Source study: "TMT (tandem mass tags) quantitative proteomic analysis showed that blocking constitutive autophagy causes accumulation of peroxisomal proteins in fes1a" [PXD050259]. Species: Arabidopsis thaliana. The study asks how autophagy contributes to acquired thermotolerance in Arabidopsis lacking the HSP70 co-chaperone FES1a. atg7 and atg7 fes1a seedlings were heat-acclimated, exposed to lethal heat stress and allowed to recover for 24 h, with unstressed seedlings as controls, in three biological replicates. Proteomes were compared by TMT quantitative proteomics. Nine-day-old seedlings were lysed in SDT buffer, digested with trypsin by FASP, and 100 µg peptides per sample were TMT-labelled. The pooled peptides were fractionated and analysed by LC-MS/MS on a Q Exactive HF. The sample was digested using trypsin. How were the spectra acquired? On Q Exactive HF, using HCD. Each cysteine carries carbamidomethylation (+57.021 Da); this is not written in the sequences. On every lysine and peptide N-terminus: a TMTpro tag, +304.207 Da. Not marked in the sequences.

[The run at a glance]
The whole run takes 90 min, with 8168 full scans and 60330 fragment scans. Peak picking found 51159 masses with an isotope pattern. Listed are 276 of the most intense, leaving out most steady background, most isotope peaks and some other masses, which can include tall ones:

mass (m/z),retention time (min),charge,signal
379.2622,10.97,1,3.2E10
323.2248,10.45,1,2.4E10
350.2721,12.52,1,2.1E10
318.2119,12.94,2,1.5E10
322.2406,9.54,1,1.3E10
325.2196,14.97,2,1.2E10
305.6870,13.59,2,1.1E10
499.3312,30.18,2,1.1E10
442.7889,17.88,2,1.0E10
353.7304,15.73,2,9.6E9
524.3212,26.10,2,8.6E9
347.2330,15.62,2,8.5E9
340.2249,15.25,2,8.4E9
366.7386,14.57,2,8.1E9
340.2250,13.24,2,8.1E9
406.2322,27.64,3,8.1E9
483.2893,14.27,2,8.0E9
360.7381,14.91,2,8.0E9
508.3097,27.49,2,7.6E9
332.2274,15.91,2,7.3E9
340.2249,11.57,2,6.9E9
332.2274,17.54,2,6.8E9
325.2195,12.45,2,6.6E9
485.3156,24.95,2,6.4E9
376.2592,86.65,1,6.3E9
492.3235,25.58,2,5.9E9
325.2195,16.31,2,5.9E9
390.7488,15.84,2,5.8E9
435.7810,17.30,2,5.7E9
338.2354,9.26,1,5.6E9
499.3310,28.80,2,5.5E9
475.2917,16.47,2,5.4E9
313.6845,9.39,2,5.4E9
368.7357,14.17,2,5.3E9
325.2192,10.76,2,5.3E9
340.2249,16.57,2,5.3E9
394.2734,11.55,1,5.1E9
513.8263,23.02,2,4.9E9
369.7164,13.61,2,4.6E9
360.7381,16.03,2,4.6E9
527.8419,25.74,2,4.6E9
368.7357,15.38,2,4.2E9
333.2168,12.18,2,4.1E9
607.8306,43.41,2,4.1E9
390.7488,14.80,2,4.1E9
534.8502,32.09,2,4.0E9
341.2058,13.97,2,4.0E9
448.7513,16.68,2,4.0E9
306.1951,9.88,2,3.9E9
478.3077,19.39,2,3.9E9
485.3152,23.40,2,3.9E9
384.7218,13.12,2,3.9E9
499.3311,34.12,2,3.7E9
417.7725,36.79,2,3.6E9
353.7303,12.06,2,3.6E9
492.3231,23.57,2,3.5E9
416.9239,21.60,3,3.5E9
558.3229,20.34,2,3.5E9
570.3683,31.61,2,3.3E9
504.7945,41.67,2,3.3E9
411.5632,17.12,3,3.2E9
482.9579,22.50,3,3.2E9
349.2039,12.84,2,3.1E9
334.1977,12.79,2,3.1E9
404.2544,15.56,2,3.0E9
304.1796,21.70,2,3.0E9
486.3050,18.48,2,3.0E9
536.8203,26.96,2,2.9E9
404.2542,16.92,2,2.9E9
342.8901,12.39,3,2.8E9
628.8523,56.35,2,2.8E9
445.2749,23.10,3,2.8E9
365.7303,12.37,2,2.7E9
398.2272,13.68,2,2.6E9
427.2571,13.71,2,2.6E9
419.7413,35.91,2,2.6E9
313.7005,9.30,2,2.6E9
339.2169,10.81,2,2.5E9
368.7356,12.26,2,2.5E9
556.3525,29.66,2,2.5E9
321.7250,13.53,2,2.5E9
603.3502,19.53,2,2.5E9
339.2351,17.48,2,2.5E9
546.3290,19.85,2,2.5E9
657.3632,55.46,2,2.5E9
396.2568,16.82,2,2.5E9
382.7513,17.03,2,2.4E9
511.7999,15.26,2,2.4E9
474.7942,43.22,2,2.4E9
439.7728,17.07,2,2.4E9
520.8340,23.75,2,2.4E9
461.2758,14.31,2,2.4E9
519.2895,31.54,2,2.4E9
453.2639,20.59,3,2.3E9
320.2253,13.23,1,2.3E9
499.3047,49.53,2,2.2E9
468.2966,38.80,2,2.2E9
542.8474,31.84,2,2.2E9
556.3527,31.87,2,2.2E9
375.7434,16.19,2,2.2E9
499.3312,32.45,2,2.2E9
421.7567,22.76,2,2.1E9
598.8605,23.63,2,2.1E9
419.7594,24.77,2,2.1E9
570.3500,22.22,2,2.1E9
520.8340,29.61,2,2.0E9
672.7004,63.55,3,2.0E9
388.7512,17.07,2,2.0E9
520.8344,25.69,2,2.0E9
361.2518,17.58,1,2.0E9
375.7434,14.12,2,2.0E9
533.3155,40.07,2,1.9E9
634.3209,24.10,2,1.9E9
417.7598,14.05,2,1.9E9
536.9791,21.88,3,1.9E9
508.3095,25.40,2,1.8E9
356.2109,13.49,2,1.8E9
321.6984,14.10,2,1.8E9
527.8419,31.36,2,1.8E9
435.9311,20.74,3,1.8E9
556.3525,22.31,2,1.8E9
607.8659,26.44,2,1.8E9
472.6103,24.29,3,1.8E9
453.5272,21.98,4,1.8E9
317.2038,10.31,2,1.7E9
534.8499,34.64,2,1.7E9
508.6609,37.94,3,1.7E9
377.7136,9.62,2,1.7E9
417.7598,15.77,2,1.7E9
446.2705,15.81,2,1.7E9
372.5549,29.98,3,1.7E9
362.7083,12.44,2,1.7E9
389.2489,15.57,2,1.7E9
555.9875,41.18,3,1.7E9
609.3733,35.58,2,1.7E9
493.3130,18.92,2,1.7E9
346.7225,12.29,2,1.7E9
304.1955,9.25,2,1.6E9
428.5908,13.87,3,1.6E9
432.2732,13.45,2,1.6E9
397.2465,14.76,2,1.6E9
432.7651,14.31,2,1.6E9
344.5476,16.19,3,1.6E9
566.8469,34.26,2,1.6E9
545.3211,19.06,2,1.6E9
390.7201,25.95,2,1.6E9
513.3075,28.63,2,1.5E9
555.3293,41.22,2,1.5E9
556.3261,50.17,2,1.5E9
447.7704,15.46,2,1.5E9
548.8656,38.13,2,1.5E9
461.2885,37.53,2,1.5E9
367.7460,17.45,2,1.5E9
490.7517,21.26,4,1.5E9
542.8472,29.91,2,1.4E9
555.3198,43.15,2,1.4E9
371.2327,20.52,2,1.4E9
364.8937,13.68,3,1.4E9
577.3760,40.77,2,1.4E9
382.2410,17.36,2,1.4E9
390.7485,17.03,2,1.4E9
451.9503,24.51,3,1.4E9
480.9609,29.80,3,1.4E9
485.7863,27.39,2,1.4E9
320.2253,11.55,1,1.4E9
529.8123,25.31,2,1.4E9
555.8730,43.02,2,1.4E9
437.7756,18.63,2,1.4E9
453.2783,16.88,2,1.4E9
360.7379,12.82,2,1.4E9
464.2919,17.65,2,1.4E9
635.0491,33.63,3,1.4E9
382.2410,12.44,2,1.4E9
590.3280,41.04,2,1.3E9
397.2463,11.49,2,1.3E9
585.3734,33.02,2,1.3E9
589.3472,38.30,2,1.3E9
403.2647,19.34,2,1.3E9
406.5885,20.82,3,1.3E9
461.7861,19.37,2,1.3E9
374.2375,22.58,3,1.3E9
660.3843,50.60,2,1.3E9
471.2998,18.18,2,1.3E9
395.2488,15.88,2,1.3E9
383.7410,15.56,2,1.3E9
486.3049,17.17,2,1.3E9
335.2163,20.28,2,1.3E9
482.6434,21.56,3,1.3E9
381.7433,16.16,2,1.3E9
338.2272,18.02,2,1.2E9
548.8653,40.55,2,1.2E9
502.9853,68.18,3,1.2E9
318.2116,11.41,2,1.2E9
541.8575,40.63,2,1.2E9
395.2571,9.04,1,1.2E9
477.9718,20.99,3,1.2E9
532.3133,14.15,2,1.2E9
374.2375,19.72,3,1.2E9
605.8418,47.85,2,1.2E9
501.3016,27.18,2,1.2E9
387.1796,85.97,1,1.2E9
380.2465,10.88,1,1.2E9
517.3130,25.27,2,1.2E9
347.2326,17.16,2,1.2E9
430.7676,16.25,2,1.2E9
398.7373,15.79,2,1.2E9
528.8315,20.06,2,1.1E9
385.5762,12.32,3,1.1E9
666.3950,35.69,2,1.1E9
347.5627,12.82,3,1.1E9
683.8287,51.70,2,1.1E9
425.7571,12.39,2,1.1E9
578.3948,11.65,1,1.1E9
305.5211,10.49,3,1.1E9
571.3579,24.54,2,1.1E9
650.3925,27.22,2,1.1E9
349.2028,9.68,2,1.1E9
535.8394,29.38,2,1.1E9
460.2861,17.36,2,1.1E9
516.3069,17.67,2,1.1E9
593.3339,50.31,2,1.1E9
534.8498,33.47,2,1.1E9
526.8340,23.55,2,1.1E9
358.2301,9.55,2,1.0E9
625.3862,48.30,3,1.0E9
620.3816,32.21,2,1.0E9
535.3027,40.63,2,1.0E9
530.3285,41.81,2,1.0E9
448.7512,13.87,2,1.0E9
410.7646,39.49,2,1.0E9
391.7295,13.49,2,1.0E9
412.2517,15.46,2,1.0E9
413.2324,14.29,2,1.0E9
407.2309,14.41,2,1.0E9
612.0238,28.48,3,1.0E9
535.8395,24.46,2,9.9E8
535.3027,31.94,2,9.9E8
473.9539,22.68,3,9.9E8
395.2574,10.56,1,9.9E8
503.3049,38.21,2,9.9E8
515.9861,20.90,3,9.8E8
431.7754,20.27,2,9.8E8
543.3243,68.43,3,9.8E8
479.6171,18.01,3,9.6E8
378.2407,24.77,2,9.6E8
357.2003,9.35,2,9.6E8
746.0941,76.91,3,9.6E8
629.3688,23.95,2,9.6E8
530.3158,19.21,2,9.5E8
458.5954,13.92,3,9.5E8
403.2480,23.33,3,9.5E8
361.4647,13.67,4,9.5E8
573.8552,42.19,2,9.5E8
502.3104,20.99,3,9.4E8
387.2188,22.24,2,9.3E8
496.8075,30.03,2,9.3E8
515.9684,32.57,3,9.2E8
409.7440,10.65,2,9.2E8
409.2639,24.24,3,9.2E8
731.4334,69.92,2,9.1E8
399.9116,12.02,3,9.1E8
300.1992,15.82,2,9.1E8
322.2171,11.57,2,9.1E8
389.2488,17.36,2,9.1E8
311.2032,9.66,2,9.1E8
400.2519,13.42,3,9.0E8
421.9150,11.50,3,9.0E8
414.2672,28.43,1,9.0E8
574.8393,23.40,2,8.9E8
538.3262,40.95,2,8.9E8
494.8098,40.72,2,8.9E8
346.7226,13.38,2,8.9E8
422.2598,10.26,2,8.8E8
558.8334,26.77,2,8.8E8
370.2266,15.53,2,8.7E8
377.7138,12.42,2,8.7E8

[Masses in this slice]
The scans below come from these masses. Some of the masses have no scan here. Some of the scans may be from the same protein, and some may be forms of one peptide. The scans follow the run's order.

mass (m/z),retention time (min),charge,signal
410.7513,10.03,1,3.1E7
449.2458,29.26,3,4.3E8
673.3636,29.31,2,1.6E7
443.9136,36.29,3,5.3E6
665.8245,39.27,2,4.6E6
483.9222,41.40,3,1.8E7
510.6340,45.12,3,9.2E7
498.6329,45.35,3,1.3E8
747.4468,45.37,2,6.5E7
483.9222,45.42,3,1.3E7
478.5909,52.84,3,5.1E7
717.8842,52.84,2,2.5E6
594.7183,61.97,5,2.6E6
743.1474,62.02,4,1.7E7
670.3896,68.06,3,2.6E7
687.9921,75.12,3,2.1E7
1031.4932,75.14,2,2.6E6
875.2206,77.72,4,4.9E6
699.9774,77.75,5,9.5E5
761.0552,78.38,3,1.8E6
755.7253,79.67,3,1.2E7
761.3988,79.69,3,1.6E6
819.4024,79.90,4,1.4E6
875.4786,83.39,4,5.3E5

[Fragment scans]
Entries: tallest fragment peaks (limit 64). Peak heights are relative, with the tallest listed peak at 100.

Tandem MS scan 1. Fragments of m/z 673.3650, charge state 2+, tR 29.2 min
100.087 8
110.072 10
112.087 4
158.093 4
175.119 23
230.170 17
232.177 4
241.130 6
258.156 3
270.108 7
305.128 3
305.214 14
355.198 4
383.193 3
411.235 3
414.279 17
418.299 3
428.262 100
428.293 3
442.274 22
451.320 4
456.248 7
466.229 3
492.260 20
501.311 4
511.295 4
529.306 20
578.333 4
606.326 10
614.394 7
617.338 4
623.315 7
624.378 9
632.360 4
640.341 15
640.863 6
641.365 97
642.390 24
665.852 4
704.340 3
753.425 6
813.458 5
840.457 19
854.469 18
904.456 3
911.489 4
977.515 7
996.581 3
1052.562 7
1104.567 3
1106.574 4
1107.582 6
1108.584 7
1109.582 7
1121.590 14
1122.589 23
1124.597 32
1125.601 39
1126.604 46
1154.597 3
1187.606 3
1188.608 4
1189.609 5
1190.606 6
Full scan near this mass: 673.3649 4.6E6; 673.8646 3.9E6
Proposed sequence: HSLPDGLM(+15.99)R [confident, 99%]
Source protein: Adenosylhomocysteinase 1 (SAHH1, O23255) (or a close relative)
Ions assigned:
428.262  y4-CH4SO
641.365  prec-CH4SO 2+
642.390  b3
175.119  y1
442.274  b1
529.306  b2
492.260  y4
840.457  y8-CH4SO
854.469  b5
414.279  a1
640.341  y6-CH4SO
305.214  whole tag
110.072  immonium H
624.378  b3-H2O
614.394  a3
456.248  b6 2+
270.108  internal-PDG
753.425  y7-CH4SO
158.093  y1-NH3
511.295  b2-H2O
112.087  immonium R-NH3
501.311  a2
911.489  b6
383.193  internal-LPDG
904.456  y8
704.340  y6
258.156  y2-CH4SO
305.128  y2-NH3

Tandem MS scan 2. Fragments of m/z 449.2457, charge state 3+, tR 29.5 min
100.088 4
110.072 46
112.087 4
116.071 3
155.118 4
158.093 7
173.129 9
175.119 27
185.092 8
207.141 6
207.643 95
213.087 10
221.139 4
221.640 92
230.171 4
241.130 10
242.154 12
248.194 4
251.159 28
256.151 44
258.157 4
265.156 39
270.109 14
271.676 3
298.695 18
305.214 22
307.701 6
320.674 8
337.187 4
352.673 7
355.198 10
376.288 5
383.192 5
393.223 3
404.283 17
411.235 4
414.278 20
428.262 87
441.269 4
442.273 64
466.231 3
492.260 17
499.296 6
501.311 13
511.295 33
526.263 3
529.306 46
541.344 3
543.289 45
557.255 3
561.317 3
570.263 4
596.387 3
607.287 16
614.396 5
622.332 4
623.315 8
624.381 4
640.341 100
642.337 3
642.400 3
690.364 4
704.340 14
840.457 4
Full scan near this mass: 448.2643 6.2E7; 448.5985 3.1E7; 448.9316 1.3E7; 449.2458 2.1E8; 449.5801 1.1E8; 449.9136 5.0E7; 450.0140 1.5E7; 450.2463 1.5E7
The same neutral mass as scan 1, in a different charge state and at about the same time. The peaks in common include that scan's b1, b2, y1, y4 and y6.
Proposed sequence: HSLPDGLM(+15.99)R [confident, 99%]
Source protein: Adenosylhomocysteinase 1 (SAHH1, O23255) (or a close relative)
Ions assigned:
640.341  y6-CH4SO
221.640  b1 2+
428.262  y4-CH4SO
442.273  b1
529.306  b2
110.072  immonium H
543.289  y5-CH4SO
256.151  b2-H2O 2+
265.156  b2 2+
511.295  b2-H2O
175.119  y1
305.214  whole tag
414.278  a1
492.260  y4
607.287  y5
270.109  internal-PDG
704.340  y6
501.311  a2
213.087  internal-PD
185.092  internal-PD-CO
320.674  y6-CH4SO 2+
352.673  y6 2+
158.093  y1-NH3
614.396  a3
383.192  internal-LPDG
112.087  immonium R-NH3
624.381  b3-H2O
258.157  y2-CH4SO
840.457  y8-CH4SO

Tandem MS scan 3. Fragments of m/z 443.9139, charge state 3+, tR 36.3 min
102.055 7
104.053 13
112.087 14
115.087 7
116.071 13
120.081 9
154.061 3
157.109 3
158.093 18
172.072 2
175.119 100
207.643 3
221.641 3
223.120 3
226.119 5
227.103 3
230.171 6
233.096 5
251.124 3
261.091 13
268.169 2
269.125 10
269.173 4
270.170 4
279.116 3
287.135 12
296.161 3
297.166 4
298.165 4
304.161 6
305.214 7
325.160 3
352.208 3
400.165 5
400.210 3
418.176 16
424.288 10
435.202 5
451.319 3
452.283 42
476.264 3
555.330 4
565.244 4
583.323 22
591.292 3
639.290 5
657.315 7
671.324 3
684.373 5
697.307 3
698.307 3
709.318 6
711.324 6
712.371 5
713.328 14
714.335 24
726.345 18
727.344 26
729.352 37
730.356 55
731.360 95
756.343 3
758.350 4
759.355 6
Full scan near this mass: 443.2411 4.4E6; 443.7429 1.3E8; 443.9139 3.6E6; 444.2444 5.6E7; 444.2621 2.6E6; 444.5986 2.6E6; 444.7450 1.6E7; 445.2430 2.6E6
Against scan 2, this peptide measures about 16.00 Da lighter. The peaks in common include scan 2's b1 2+ and y1. Moved by the same mass: that scan's y4 to 476.264, y5 to 591.292.
Proposed sequence: HSLPDGLMR [leaning, 65%]; alternatively something else [doubtful, 35%]
Source protein: Adenosylhomocysteinase 1 (SAHH1, O23255) (or a close relative), if the peptide is right
Ions assigned:
175.119  y1
158.093  y1-NH3
112.087  immonium R-NH3
104.053  immonium M
305.214  whole tag
157.109  y1-H2O
591.292  y5
221.641  b1 2+
476.264  y4
671.324  y6-NH3

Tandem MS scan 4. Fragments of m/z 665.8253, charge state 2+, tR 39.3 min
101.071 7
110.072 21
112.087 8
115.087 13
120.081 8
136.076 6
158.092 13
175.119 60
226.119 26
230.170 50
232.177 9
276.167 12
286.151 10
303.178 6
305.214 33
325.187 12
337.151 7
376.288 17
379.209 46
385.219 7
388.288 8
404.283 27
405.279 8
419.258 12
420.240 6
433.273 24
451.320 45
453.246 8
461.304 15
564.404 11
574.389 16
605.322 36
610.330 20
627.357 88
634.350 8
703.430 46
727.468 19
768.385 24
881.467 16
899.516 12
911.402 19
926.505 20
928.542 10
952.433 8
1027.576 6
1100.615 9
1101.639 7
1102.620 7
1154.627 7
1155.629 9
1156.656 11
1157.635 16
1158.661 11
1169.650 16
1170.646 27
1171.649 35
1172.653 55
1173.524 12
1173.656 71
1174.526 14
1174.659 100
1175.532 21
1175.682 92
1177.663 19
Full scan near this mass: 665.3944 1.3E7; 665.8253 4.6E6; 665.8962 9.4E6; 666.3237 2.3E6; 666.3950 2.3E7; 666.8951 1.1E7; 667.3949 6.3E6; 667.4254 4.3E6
Proposed sequence: DMSQADFGR [fairly confident, 90%]
Source protein: Adenosylhomocysteinase 1 (SAHH1, O23255) (or a close relative)
Ions assigned:
175.119  y1
379.209  y3
305.214  whole tag
911.402  y8
158.092  y1-NH3
120.081  immonium F
112.087  immonium R-NH3
952.433  b6
101.071  immonium Q
420.240  b1

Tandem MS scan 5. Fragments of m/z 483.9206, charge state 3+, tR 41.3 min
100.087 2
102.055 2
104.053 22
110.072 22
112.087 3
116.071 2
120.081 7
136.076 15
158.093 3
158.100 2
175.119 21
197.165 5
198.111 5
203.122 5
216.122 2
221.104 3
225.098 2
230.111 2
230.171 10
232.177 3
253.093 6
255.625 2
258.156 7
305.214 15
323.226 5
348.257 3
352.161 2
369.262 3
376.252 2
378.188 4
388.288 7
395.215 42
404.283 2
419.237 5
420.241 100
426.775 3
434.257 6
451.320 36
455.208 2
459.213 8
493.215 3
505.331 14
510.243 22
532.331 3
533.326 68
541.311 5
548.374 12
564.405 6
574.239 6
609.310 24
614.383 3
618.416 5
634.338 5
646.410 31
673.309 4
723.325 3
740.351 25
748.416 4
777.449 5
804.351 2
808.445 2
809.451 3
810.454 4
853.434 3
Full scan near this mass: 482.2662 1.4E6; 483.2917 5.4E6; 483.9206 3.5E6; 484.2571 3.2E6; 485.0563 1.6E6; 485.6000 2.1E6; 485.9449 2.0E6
Proposed sequence: DIIMVDHM(+15.99)R [confident, 99%]
Source protein: Adenosylhomocysteinase 1 (SAHH1, O23255) (or a close relative)
Ions assigned:
420.241  b1
533.326  b2
395.215  y3-CH4SO
646.410  b3
740.351  y6-CH4SO
609.310  y5-CH4SO
510.243  y4-CH4SO
110.072  immonium H
104.053  immonium M
175.119  y1
305.214  whole tag
505.331  a2
459.213  y3
258.156  y2-CH4SO
574.239  y4
253.093  internal-DH
777.449  b4
198.111  y3-CH4SO 2+
618.416  a3
673.309  y5
853.434  y7-CH4SO
158.093  y1-NH3
112.087  immonium R-NH3
804.351  y6
352.161  internal-VDH
225.098  internal-DH-CO
230.111  y3 2+

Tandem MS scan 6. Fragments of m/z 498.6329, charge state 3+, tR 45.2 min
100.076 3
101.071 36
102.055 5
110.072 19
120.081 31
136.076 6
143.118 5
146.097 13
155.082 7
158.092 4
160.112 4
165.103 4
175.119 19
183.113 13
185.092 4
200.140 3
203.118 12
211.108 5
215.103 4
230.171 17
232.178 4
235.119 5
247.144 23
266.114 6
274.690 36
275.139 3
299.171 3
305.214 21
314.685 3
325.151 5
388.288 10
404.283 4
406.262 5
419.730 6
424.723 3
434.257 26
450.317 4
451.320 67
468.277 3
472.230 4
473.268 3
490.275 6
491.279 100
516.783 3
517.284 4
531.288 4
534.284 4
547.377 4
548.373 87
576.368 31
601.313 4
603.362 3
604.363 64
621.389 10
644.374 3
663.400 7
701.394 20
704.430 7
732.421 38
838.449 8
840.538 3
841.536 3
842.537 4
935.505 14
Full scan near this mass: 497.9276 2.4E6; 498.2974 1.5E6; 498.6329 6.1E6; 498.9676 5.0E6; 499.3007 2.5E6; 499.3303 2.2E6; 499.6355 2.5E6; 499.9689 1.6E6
Proposed sequence: EGLQVDPK [confident, 99%]
Source protein: Adenosylhomocysteinase 1 (SAHH1, O23255)
Ions assigned:
491.279  b2
548.373  y2
451.320  y1
604.363  b3
732.421  b4
101.071  immonium Q
274.690  y2 2+
576.368  a3
434.257  b1
305.214  whole tag
663.400  y3
704.430  a4
102.055  immonium E
406.262  a1
215.103  internal-VD
299.171  internal-GLQ
473.268  b2-H2O

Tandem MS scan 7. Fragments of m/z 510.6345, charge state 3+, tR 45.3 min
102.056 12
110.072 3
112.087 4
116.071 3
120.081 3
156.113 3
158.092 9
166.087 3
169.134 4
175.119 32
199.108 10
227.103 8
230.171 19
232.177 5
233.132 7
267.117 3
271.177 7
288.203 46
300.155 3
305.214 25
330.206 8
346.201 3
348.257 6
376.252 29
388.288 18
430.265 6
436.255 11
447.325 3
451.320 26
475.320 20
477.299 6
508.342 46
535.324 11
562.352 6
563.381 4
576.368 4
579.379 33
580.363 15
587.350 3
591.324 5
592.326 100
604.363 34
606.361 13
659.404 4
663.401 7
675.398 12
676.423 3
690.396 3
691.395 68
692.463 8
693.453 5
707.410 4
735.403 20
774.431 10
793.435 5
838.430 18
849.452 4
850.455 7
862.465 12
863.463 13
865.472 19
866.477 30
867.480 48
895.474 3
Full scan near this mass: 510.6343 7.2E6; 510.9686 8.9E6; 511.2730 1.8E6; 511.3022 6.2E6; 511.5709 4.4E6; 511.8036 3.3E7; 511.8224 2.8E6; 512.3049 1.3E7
Proposed sequence: ATDVM(+15.99)IAGK [confident, 99%]
Source protein: Adenosylhomocysteinase 1 (SAHH1, O23255) (or a close relative)
Ions assigned:
592.326  b3
691.395  b4
508.342  y2
579.379  y3
376.252  b1
451.320  y1
305.214  whole tag
838.430  b5
774.431  b5-CH4SO
692.463  y4
663.401  a4
348.257  a1
477.299  b2
562.352  y3-NH3

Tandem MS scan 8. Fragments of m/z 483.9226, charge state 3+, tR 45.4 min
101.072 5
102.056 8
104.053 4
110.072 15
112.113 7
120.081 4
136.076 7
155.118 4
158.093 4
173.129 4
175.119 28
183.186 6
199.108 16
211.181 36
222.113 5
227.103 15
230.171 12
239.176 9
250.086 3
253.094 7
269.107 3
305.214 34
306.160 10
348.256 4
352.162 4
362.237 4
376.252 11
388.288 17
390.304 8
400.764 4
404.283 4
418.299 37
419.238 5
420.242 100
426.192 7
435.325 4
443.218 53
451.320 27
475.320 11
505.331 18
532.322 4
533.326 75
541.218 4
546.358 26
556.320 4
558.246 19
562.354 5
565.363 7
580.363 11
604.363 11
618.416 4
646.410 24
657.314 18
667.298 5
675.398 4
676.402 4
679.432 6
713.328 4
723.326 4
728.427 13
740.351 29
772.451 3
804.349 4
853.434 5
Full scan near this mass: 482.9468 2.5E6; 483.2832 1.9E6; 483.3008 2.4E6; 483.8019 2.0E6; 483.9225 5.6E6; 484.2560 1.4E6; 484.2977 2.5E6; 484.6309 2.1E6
The same precursor as scan 5, but 4 min later. A modification may sit on another residue here, which would move the fragments between the two sites. Shared peaks include scan 5's b1, b2, b3, y1 and y6.
Proposed sequence: DIIM(+15.99)VDHMR [confident, 99%]
Source protein: Adenosylhomocysteinase 1 (SAHH1, O23255) (or a close relative)
Ions assigned:
420.242  b1
533.326  b2
443.218  y3
305.214  whole tag
740.351  y6-CH4SO
175.119  y1
646.410  b3
558.246  y4
657.314  y5
505.331  a2
110.072  immonium H
306.160  y2
253.094  internal-DH
426.192  y3-NH3
853.434  y7-CH4SO
222.113  y3 2+
804.349  y6
158.093  y1-NH3
104.053  immonium M
541.218  y4-NH3
352.162  internal-VDH
618.416  a3
269.107  internal-HM

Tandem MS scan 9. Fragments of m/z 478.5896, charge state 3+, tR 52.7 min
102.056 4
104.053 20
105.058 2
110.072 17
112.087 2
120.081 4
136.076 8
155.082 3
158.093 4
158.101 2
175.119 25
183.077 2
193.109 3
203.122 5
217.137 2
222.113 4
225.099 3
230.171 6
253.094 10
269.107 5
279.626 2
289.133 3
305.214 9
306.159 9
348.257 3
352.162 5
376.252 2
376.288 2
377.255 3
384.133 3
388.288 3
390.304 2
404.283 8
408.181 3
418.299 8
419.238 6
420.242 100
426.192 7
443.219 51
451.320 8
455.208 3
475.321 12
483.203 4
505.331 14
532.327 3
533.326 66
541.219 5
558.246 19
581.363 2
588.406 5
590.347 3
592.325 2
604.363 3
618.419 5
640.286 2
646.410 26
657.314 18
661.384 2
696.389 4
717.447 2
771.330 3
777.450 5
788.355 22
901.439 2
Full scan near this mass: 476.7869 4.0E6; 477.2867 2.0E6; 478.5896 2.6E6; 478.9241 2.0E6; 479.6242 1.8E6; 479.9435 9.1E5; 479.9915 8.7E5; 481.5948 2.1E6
Compared with scan 5, this peptide measures about 15.99 Da lighter. Recurring here: scan 5's b1, b2, b3, b4 and y1. Moved by the same mass, divided by the ion's charge: that scan's y3 to 443.219, y3 2+ to 222.113, y4 to 558.246, y5 to 657.314, y6 to 788.355.
Proposed sequence: DIIMVDHMR [confident, 99%]
Source protein: Adenosylhomocysteinase 1 (SAHH1, O23255) (or a close relative)
Ions assigned:
420.242  b1
533.326  b2
443.219  y3
646.410  b3
175.119  y1
788.355  y6
104.053  immonium M
558.246  y4
657.314  y5
110.072  immonium H
505.331  a2
253.094  internal-DH
305.214  whole tag
306.159  y2
426.192  y3-NH3
352.162  internal-VDH
269.107  internal-HM
618.419  a3
777.450  b4
541.219  y4-NH3
222.113  y3 2+
158.093  y1-NH3
483.203  internal-MVDH
289.133  y2-NH3
225.099  internal-DH-CO
384.133  internal-DHM
771.330  y6-NH3
279.626  y4 2+
112.087  immonium R-NH3
640.286  y5-NH3
105.058  immonium M iso1
901.439  y7

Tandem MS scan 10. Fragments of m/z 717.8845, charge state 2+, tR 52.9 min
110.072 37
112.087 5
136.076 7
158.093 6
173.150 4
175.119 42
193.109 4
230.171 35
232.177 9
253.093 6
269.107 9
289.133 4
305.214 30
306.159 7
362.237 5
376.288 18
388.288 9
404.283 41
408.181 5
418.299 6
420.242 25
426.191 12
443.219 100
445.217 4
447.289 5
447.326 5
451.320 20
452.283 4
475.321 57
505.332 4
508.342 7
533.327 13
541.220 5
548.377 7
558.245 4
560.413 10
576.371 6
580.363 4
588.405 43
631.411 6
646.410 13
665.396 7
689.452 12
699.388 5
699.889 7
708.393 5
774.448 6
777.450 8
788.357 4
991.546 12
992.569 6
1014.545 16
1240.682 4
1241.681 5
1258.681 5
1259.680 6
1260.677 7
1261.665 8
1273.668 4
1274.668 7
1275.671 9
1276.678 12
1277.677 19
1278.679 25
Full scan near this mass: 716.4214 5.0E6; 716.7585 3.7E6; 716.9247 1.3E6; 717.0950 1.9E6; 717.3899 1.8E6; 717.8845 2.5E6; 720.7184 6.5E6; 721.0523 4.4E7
Proposed sequence: DIIMVDHMR selected as M+1 [confident, 99%]
Source protein: Adenosylhomocysteinase 1 (SAHH1, O23255) (or a close relative)
Ions assigned:
443.219  y3
175.119  y1
110.072  immonium H
305.214  whole tag
420.242  b1
646.410  b3
533.327  b2
426.191  y3-NH3
991.546  b6
777.450  b4
306.159  y2
158.093  y1-NH3
541.220  y4-NH3
112.087  immonium R-NH3
505.332  a2
788.357  y6
289.133  y2-NH3
558.245  y4

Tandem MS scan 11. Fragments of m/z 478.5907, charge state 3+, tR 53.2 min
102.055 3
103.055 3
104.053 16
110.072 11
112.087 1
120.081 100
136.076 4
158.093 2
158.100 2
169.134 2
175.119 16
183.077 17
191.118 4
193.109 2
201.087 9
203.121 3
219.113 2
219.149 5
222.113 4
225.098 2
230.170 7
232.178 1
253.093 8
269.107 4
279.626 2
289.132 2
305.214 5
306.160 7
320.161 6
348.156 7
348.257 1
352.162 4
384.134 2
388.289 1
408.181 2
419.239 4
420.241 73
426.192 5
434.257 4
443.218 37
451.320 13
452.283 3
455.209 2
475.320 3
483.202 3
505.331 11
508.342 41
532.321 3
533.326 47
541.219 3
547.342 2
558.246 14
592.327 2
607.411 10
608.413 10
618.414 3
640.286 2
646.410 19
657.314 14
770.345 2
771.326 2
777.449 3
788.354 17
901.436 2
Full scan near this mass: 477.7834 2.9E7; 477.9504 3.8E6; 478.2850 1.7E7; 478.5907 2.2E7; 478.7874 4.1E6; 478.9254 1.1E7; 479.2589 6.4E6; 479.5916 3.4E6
Same precursor as scan 9. The peaks in common include scan 9's y2, y3, y3 2+, y4, y4 2+, y5, y6 and y7.
Proposed sequence: DIIMVDHMR [confident, 99%]
Source protein: Adenosylhomocysteinase 1 (SAHH1, O23255) (or a close relative)
Ions assigned:
420.241  b1
533.326  b2
443.218  y3
646.410  b3
788.354  y6
175.119  y1
104.053  immonium M
657.314  y5
558.246  y4
110.072  immonium H
505.331  a2
253.093  internal-DH
306.160  y2
305.214  whole tag
426.192  y3-NH3
352.162  internal-VDH
269.107  internal-HM
222.113  y3 2+
541.219  y4-NH3
777.449  b4
618.414  a3
483.202  internal-MVDH
289.132  y2-NH3
225.098  internal-DH-CO
901.436  y7
771.326  y6-NH3
384.134  internal-DHM
158.093  y1-NH3
279.626  y4 2+
770.345  y6-H2O
640.286  y5-NH3
112.087  immonium R-NH3

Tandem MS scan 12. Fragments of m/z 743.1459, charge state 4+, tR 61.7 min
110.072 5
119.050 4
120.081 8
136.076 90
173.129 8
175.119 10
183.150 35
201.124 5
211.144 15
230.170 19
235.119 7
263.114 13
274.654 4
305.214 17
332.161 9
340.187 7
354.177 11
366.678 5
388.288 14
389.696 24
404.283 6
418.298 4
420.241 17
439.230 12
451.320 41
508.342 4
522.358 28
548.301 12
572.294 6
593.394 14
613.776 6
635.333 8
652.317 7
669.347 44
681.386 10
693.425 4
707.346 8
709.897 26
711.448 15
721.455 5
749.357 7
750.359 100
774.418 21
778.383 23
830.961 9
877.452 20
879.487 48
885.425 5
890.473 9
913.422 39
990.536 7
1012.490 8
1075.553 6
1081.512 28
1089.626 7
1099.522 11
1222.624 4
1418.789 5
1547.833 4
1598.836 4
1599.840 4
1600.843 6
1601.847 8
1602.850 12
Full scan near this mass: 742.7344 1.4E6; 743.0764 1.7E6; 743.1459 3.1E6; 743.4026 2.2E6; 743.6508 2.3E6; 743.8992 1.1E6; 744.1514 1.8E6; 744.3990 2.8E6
Proposed sequence: DQSDYVSIPIEGPYKPPHYR [confident, 99%]
Source protein: Adenosylhomocysteinase 1 (SAHH1, O23255)
Ions assigned:
750.359  b4
136.076  immonium Y
879.487  y12 2+
669.347  y5
913.422  b5
183.150  internal-IP-CO
1081.512  b7-H2O
709.897  y9 2+
774.418  y10 2+
305.214  whole tag
420.241  b1
211.144  internal-IP
548.301  b2
1099.522  b7
175.119  y1
681.386  y8 2+
830.961  y11 2+
1012.490  b6
635.333  b3
173.129  internal-SI-CO
652.317  y5-NH3
340.187  internal-PIE
235.119  internal-PH
572.294  y4
885.425  a5
201.124  internal-SI
1418.789  y9
110.072  immonium H
1547.833  y10
693.425  internal-PYK

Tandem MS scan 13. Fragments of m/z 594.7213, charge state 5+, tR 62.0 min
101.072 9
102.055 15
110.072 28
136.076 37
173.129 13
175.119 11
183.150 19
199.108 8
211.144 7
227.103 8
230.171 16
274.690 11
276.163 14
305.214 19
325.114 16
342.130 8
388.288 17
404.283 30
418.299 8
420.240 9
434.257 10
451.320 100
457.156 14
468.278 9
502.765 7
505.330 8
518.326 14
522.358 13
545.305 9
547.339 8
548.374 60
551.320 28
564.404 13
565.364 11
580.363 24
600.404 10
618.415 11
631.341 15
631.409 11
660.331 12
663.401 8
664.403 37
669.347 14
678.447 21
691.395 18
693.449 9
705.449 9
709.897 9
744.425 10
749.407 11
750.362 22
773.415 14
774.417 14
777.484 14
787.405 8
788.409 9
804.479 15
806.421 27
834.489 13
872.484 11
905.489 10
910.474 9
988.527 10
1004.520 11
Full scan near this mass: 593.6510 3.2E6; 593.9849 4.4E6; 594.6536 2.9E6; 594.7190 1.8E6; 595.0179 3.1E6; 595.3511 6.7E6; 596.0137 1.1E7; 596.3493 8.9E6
Same neutral mass as scan 12, at another charge and at about the same time. Shared peaks include that scan's b1, b4, y1, y5, y9 2+ and y10 2+.
Proposed sequence: DQSDYVSIPIEGPYKPPHYR [fairly confident, 90%]
Source protein: Adenosylhomocysteinase 1 (SAHH1, O23255)
Ions assigned:
136.076  immonium Y
110.072  immonium H
750.362  b4
305.214  whole tag
102.055  immonium E
669.347  y5
774.417  y10 2+
175.119  y1
709.897  y9 2+
101.072  immonium Q
420.240  b1

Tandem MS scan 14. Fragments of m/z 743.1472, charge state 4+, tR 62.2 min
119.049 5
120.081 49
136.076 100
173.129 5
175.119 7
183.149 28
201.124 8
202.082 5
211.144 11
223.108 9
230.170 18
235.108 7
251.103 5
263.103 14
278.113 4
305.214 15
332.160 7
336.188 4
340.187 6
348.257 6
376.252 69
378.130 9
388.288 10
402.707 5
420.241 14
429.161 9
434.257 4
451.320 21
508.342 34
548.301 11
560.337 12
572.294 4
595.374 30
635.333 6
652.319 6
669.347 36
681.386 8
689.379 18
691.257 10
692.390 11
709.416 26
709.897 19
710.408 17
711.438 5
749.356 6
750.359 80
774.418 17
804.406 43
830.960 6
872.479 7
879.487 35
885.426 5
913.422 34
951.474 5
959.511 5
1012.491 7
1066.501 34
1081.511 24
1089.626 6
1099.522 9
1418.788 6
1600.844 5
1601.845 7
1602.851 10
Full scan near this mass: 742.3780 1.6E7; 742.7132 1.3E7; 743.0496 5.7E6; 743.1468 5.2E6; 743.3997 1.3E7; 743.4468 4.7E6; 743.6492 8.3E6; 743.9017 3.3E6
Same precursor as scan 12. Shared peaks include scan 12's y4, y5, y8 2+, y9, y9 2+, y10 2+, y11 2+ and y12 2+.
Proposed sequence: DQSDYVSIPIEGPYKPPHYR [confident, 99%]
Source protein: Adenosylhomocysteinase 1 (SAHH1, O23255)
Ions assigned:
136.076  immonium Y
750.359  b4
669.347  y5
879.487  y12 2+
913.422  b5
183.149  internal-IP-CO
1081.511  b7-H2O
709.897  y9 2+
774.418  y10 2+
305.214  whole tag
420.241  b1
211.144  internal-IP
548.301  b2
1099.522  b7
681.386  y8 2+
201.124  internal-SI
1012.491  b6
175.119  y1
635.333  b3
340.187  internal-PIE
830.960  y11 2+
652.319  y5-NH3
1418.788  y9
173.129  internal-SI-CO
885.426  a5
572.294  y4

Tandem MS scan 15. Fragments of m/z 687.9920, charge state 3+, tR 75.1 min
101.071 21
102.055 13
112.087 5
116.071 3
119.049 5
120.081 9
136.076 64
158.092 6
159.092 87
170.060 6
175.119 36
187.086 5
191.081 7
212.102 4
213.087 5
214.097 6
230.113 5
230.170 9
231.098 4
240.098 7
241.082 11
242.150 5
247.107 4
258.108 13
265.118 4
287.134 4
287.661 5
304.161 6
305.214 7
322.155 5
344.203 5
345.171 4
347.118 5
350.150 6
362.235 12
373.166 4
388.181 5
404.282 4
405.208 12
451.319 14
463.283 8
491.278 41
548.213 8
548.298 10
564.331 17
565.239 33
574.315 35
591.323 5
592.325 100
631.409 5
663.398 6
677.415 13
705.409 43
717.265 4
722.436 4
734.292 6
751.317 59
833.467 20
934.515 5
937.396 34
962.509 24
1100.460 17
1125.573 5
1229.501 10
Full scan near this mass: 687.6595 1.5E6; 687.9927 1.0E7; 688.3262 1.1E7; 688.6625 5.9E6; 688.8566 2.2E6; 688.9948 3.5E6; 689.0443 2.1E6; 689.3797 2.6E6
Proposed sequence: GETLQEYWWCTER [confident, 99%]
Source protein: Adenosylhomocysteinase 1 (SAHH1, O23255) (or a close relative)
Ions assigned:
592.325  b3
159.092  immonium W
136.076  immonium Y
751.317  y5
705.409  b4
491.278  b2
175.119  y1
574.315  b3-H2O
937.396  y6
565.239  y4
962.509  b6
101.071  immonium Q
833.467  b5
1100.460  y7
564.331  a3
258.108  internal-QE
102.055  immonium E
677.415  a4
405.208  y3
362.235  b1
1229.501  y8
548.213  y4-NH3
463.283  a2
240.098  internal-QE-H2O
305.214  whole tag
304.161  y2
158.092  y1-NH3
350.150  internal-YW
734.292  y5-NH3
322.155  internal-YW-CO
242.150  internal-LQ
1125.573  b7
347.118  internal-WC
388.181  y3-NH3
934.515  a6
213.087  internal-ET-H2O
230.113  internal-QE-CO
112.087  immonium R-NH3
373.166  internal-WW
345.171  internal-WW-CO
231.098  internal-ET
287.134  y2-NH3

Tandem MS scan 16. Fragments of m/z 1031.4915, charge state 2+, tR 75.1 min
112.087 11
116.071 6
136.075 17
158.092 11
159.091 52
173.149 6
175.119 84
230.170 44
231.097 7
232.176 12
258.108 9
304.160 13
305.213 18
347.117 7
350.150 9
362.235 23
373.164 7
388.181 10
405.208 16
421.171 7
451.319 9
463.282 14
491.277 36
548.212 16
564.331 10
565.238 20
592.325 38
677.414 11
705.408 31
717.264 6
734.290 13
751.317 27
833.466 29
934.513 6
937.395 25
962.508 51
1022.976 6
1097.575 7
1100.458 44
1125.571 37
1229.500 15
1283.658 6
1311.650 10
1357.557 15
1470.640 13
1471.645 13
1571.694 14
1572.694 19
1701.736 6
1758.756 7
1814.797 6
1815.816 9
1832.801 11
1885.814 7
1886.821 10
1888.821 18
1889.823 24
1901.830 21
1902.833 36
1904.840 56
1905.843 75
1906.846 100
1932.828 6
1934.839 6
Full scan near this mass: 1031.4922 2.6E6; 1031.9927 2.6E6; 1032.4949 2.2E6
The same neutral mass as scan 15, in a different charge state and at about the same time. Recurring here: that scan's y1, y2, y3, y4, y5, y6, y7 and y8.
Proposed sequence: GETLQEYWWCTER [confident, 99%]
Source protein: Adenosylhomocysteinase 1 (SAHH1, O23255) (or a close relative)
Ions assigned:
175.119  y1
159.091  immonium W
962.508  b6
1100.458  y7
592.325  b3
1125.571  b7
491.277  b2
705.408  b4
833.466  b5
751.317  y5
937.395  y6
362.235  b1
565.238  y4
1572.694  y11 iso1
305.213  whole tag
136.075  immonium Y
405.208  y3
548.212  y4-NH3
1357.557  y9
1229.500  y8
1571.694  y11
463.282  a2
1471.645  y10 iso1
304.160  y2
734.290  y5-NH3
1470.640  y10
112.087  immonium R-NH3
677.414  a4
158.092  y1-NH3
1311.650  b8
564.331  a3
388.181  y3-NH3
258.108  internal-QE
350.150  internal-YW
347.117  internal-WC
1097.575  a7
231.097  internal-ET
421.171  internal-QEY
373.164  internal-WW
1022.976  prec-NH3 2+
934.513  a6
1283.658  a8

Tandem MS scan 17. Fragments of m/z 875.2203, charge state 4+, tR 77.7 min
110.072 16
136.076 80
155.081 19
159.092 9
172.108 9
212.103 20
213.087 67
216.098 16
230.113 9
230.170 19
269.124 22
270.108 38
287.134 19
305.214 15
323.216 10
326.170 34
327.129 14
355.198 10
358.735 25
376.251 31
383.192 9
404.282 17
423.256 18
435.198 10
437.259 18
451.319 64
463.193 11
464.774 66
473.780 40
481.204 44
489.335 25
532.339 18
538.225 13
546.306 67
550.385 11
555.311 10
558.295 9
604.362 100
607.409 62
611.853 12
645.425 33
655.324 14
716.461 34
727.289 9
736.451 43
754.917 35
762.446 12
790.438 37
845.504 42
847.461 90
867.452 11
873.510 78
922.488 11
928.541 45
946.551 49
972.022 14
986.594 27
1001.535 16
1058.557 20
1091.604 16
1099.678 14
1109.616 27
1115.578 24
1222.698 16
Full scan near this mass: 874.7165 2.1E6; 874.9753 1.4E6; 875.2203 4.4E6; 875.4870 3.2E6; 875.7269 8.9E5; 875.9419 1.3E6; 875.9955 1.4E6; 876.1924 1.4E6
Proposed sequence: ALDWGPGGGPDLIVDDGGDATLLIHEGVK selected as M+2 [confident, 99%]
Source protein: Adenosylhomocysteinase 1 (SAHH1, O23255) (or a close relative)
Ions assigned:
604.362  b3
847.461  b5
873.510  y5
451.319  y1
607.409  y3
481.204  internal-PGGGPD
736.451  y4
270.108  internal-GPD
790.438  b4
326.170  internal-PDL
376.251  b1
986.594  y6
489.335  b2
1115.578  b9
269.124  internal-GPGG
212.103  internal-GPG
1058.557  b8
437.259  y5 2+
1001.535  b7
110.072  immonium H
305.214  whole tag
1099.678  y7
972.022  y16 2+
327.129  internal-GGPD
762.446  a4
550.385  y2
922.488  y15 2+
383.192  internal-GPDL
159.092  immonium W

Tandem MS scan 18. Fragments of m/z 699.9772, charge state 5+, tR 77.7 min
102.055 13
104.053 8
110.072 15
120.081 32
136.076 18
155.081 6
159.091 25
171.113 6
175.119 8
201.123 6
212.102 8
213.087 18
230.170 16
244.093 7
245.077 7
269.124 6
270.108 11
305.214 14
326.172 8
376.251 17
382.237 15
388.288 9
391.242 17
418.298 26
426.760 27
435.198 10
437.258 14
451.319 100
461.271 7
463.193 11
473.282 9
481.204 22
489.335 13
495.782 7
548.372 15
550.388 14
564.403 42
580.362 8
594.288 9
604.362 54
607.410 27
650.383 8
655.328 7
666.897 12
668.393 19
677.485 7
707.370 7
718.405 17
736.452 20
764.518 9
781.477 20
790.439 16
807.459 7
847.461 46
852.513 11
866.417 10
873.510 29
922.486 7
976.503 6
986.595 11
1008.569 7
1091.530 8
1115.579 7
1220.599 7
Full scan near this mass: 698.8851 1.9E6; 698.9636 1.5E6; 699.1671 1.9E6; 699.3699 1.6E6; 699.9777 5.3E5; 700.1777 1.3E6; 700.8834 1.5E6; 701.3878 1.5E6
Proposed sequence: ALDWGPGGGPDLIVDDGGDATLLIHEGVK [confident, 99%]
Source protein: Adenosylhomocysteinase 1 (SAHH1, O23255) (or a close relative)
Ions assigned:
451.319  y1
604.362  b3
847.461  b5
873.510  y5
607.410  y3
159.091  immonium W
481.204  internal-PGGGPD
736.452  y4
213.087  internal-PD
376.251  b1
790.439  b4
110.072  immonium H
437.258  y5 2+
550.388  y2
305.214  whole tag
102.055  immonium E
489.335  b2
270.108  internal-GPD
986.595  y6
212.102  internal-GPG
326.172  internal-PDL
807.459  y13 2+
244.093  internal-GDA
922.486  y15 2+
1115.579  b9
155.081  internal-GP
269.124  internal-GPGG

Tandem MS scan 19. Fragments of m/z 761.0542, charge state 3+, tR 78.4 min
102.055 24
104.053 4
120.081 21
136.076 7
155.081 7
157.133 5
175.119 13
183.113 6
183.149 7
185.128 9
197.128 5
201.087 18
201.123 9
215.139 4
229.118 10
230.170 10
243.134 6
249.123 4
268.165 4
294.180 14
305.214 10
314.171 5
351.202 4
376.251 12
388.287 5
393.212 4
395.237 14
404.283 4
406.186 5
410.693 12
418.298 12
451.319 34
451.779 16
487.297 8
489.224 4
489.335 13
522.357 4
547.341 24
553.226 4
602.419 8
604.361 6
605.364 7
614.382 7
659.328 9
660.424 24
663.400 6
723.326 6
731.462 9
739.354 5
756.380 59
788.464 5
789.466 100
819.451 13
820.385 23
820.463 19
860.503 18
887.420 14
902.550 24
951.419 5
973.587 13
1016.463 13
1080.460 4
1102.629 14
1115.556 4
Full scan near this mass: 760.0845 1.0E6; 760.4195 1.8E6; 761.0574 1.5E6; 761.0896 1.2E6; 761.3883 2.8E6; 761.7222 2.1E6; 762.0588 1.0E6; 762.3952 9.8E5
Proposed sequence: LELELAEVEMPGLM(+15.99)ACR [confident, 99%]
Source protein: Adenosylhomocysteinase 1 (SAHH1, O23255)
Ions assigned:
789.466  b4
756.380  y7-CH4SO
547.341  b2
660.424  b3
902.550  b5
102.055  immonium E
820.385  y7
1102.629  b7
887.420  y8-CH4SO
1016.463  y9-CH4SO
175.119  y1
973.587  b6
418.298  b1
410.693  y7 2+
305.214  whole tag
659.328  y6-CH4SO
723.326  y6
314.171  internal-ELA
951.419  y8
406.186  y3
104.053  immonium M
489.224  y4-CH4SO
1080.460  y9
553.226  y4
268.165  internal-PGL

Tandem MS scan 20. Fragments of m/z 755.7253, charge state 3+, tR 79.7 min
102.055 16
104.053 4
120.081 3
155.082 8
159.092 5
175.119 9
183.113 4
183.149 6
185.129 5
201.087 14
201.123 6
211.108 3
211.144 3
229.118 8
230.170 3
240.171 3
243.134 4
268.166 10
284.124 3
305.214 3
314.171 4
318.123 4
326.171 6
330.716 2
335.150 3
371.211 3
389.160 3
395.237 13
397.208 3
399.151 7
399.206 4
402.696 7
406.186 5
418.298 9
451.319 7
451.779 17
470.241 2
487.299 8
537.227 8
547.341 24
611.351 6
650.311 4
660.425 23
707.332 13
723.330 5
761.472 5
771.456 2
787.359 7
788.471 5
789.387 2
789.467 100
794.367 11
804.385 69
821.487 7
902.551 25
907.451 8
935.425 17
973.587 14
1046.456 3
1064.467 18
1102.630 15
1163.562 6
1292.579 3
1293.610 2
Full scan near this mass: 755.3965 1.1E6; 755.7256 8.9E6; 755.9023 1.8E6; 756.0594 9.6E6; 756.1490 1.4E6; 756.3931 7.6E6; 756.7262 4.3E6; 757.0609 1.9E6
Against scan 19, this peptide measures about 15.99 Da lighter. Recurring here: scan 19's b2, b3, b4, b5, b6, b7, y1 and y3. Shifted by that mass, divided by the ion's charge: that scan's y4 to 537.227, y6 to 707.332, y7 to 804.385, y7 2+ to 402.696, y8 to 935.425.
Proposed sequence: LELELAEVEMPGLMACR [confident, 99%]
Source protein: Adenosylhomocysteinase 1 (SAHH1, O23255)
Ions assigned:
789.467  b4
804.385  y7
902.551  b5
547.341  b2
660.425  b3
1064.467  y9
935.425  y8
102.055  immonium E
1102.630  b7
201.087  internal-AE
973.587  b6
707.332  y6
794.367  y14-H2O 2+
268.166  internal-PGL
418.298  b1
175.119  y1
155.082  internal-PG
229.118  internal-EV
537.227  y4
402.696  y7 2+
787.359  y7-NH3
201.123  internal-EV-CO
406.186  y3
761.472  a4
185.129  internal-LA
104.053  immonium M
650.311  y5
318.123  y2-NH3
314.171  internal-ELA
243.134  internal-EL
399.206  internal-MPGL
1292.579  y11
305.214  whole tag
335.150  y2
211.108  internal-EV-H2O
1046.456  y9-H2O
389.160  y3-NH3
470.241  internal-PGLMA
771.456  b4-H2O

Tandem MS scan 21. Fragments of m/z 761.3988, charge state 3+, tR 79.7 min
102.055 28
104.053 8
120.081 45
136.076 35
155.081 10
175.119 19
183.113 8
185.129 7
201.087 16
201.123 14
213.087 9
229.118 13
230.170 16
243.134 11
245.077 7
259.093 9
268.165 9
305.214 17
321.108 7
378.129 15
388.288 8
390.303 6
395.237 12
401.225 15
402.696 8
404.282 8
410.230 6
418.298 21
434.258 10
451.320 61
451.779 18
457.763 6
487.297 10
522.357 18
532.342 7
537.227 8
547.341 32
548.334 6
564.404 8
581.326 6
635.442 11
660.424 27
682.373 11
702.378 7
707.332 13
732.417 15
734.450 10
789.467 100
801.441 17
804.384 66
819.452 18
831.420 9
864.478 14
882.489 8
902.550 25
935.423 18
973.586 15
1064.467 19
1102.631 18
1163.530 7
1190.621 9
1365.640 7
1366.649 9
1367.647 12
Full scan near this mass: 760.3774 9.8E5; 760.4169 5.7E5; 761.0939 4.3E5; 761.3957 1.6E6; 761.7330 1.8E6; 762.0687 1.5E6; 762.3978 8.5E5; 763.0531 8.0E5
Proposed sequence: LELELAEVEM(+15.99)PGLMACR selected as M+1 [fairly confident, 90%]
Source protein: Adenosylhomocysteinase 1 (SAHH1, O23255)
Ions assigned:
789.467  b4
804.384  y7
547.341  b2
102.055  immonium E
660.424  b3
902.550  b5
418.298  b1
175.119  y1
1102.631  b7
305.214  whole tag
973.586  b6
707.332  y6
268.165  internal-PGL
402.696  y7 2+
537.227  y4
104.053  immonium M
390.303  a1

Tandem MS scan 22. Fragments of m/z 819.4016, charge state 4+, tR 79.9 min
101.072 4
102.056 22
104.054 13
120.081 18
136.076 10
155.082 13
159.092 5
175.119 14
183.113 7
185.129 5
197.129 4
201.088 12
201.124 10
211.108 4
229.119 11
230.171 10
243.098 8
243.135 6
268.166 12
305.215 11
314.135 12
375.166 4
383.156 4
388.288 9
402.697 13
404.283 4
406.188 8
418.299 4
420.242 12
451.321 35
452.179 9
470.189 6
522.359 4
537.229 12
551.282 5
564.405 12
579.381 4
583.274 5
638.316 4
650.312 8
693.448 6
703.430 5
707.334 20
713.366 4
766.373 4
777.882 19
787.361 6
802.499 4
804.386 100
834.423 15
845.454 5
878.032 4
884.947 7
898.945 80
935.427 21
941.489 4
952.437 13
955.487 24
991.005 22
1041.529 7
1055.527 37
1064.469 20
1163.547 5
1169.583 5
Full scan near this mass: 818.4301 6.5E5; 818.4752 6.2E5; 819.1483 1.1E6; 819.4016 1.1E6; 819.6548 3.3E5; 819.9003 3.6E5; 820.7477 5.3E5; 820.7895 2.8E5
Proposed sequence: DMSQADFGRLELELAEVEMPGLMACR selected as M+2 [confident, 99%]
Source protein: Adenosylhomocysteinase 1 (SAHH1, O23255)
Ions assigned:
804.386  y7
898.945  b13 2+
1055.527  b16 2+
955.487  b14 2+
991.005  b15 2+
102.056  immonium E
935.427  y8
707.334  y6
1064.469  y9
777.882  b11 2+
120.081  immonium F
834.423  b12 2+
175.119  y1
402.697  y7 2+
104.054  immonium M
155.082  internal-PG
952.437  b6
420.242  b1
201.088  internal-AE
537.229  y4
268.166  internal-PGL
229.119  internal-EV
305.215  whole tag
201.124  internal-EV-CO
406.188  y3
650.312  y5
787.361  y7-NH3
243.135  internal-LE
1163.547  y10
1169.583  b18 2+
551.282  b2
185.129  internal-LA
766.373  b4
638.316  b3
101.072  immonium Q
713.366  b10 2+
211.108  internal-EV-H2O

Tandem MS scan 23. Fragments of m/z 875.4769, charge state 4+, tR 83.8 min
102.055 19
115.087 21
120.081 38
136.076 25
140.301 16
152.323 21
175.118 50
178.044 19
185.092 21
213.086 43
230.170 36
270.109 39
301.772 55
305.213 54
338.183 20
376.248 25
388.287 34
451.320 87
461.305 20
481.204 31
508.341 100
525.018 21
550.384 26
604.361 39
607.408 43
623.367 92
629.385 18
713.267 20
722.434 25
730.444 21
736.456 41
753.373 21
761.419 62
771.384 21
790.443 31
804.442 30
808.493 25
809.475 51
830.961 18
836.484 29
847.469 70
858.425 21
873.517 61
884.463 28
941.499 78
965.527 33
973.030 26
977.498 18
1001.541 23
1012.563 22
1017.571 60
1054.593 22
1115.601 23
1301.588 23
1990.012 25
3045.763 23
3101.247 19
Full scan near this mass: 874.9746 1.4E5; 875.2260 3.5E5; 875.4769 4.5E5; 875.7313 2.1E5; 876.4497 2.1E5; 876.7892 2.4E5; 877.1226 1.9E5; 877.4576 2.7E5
Proposed sequence: ALDWGPGGGPDLIVDDGGDATLLIHEGVK selected as M+3 [fairly confident, 90%]
Source protein: Adenosylhomocysteinase 1 (SAHH1, O23255) (or a close relative)
Ions assigned:
451.320  y1
847.469  b5
873.517  y5
305.213  whole tag
607.408  y3
736.456  y4
270.109  internal-GPD
604.361  b3
790.443  b4
481.204  internal-PGGGPD
550.384  y2
376.248  b1
1001.541  b7
1115.601  b9
102.055  immonium E

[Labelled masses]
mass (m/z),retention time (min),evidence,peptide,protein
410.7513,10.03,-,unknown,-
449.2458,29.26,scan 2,HSLPDGLM(+15.99)R,SAHH1 (or a close relative)
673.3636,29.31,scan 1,HSLPDGLM(+15.99)R,SAHH1 (or a close relative)
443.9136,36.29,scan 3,HSLPDGLMR (uncertain),"SAHH1 (or a close relative), if the peptide is right"
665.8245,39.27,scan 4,DMSQADFGR,SAHH1 (or a close relative)
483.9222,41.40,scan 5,DIIMVDHM(+15.99)R,SAHH1 (or a close relative)
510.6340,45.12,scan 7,ATDVM(+15.99)IAGK,SAHH1 (or a close relative)
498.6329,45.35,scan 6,EGLQVDPK,SAHH1
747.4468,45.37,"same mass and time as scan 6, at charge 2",EGLQVDPK,SAHH1
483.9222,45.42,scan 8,DIIM(+15.99)VDHMR,SAHH1 (or a close relative)
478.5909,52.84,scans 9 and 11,DIIMVDHMR,SAHH1 (or a close relative)
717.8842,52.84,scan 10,DIIMVDHMR selected as M+1,SAHH1 (or a close relative)
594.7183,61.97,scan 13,DQSDYVSIPIEGPYKPPHYR,SAHH1
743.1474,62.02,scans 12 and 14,DQSDYVSIPIEGPYKPPHYR,SAHH1
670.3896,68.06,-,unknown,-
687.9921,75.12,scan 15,GETLQEYWWCTER,SAHH1 (or a close relative)
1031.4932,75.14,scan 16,GETLQEYWWCTER,SAHH1 (or a close relative)
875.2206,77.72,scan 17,ALDWGPGGGPDLIVDDGGDATLLIHEGVK selected as M+2,SAHH1 (or a close relative)
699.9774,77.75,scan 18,ALDWGPGGGPDLIVDDGGDATLLIHEGVK,SAHH1 (or a close relative)
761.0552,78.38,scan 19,LELELAEVEMPGLM(+15.99)ACR,SAHH1
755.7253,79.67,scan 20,LELELAEVEMPGLMACR,SAHH1
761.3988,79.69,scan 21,LELELAEVEM(+15.99)PGLMACR selected as M+1,SAHH1
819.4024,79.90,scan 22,DMSQADFGRLELELAEVEMPGLMACR selected as M+2,SAHH1
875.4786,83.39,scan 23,ALDWGPGGGPDLIVDDGGDATLLIHEGVK selected as M+3,SAHH1 (or a close relative)

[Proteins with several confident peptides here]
- Scans 1, 2, 4, 5, 6, 7, 8, 9, 10, 11, 12, 13, 14, 15, 16, 17, 18, 19, 20, 21, 22 and 23: 10 peptides of Adenosylhomocysteinase 1 (SAHH1, O23255). These scans cover residues 18-43, 111-152, 183-190, 246-263, 329-337 and 465-484 of its 485 residues. 6 of the peptides could also come from a close relative. Scan 3 may belong here too.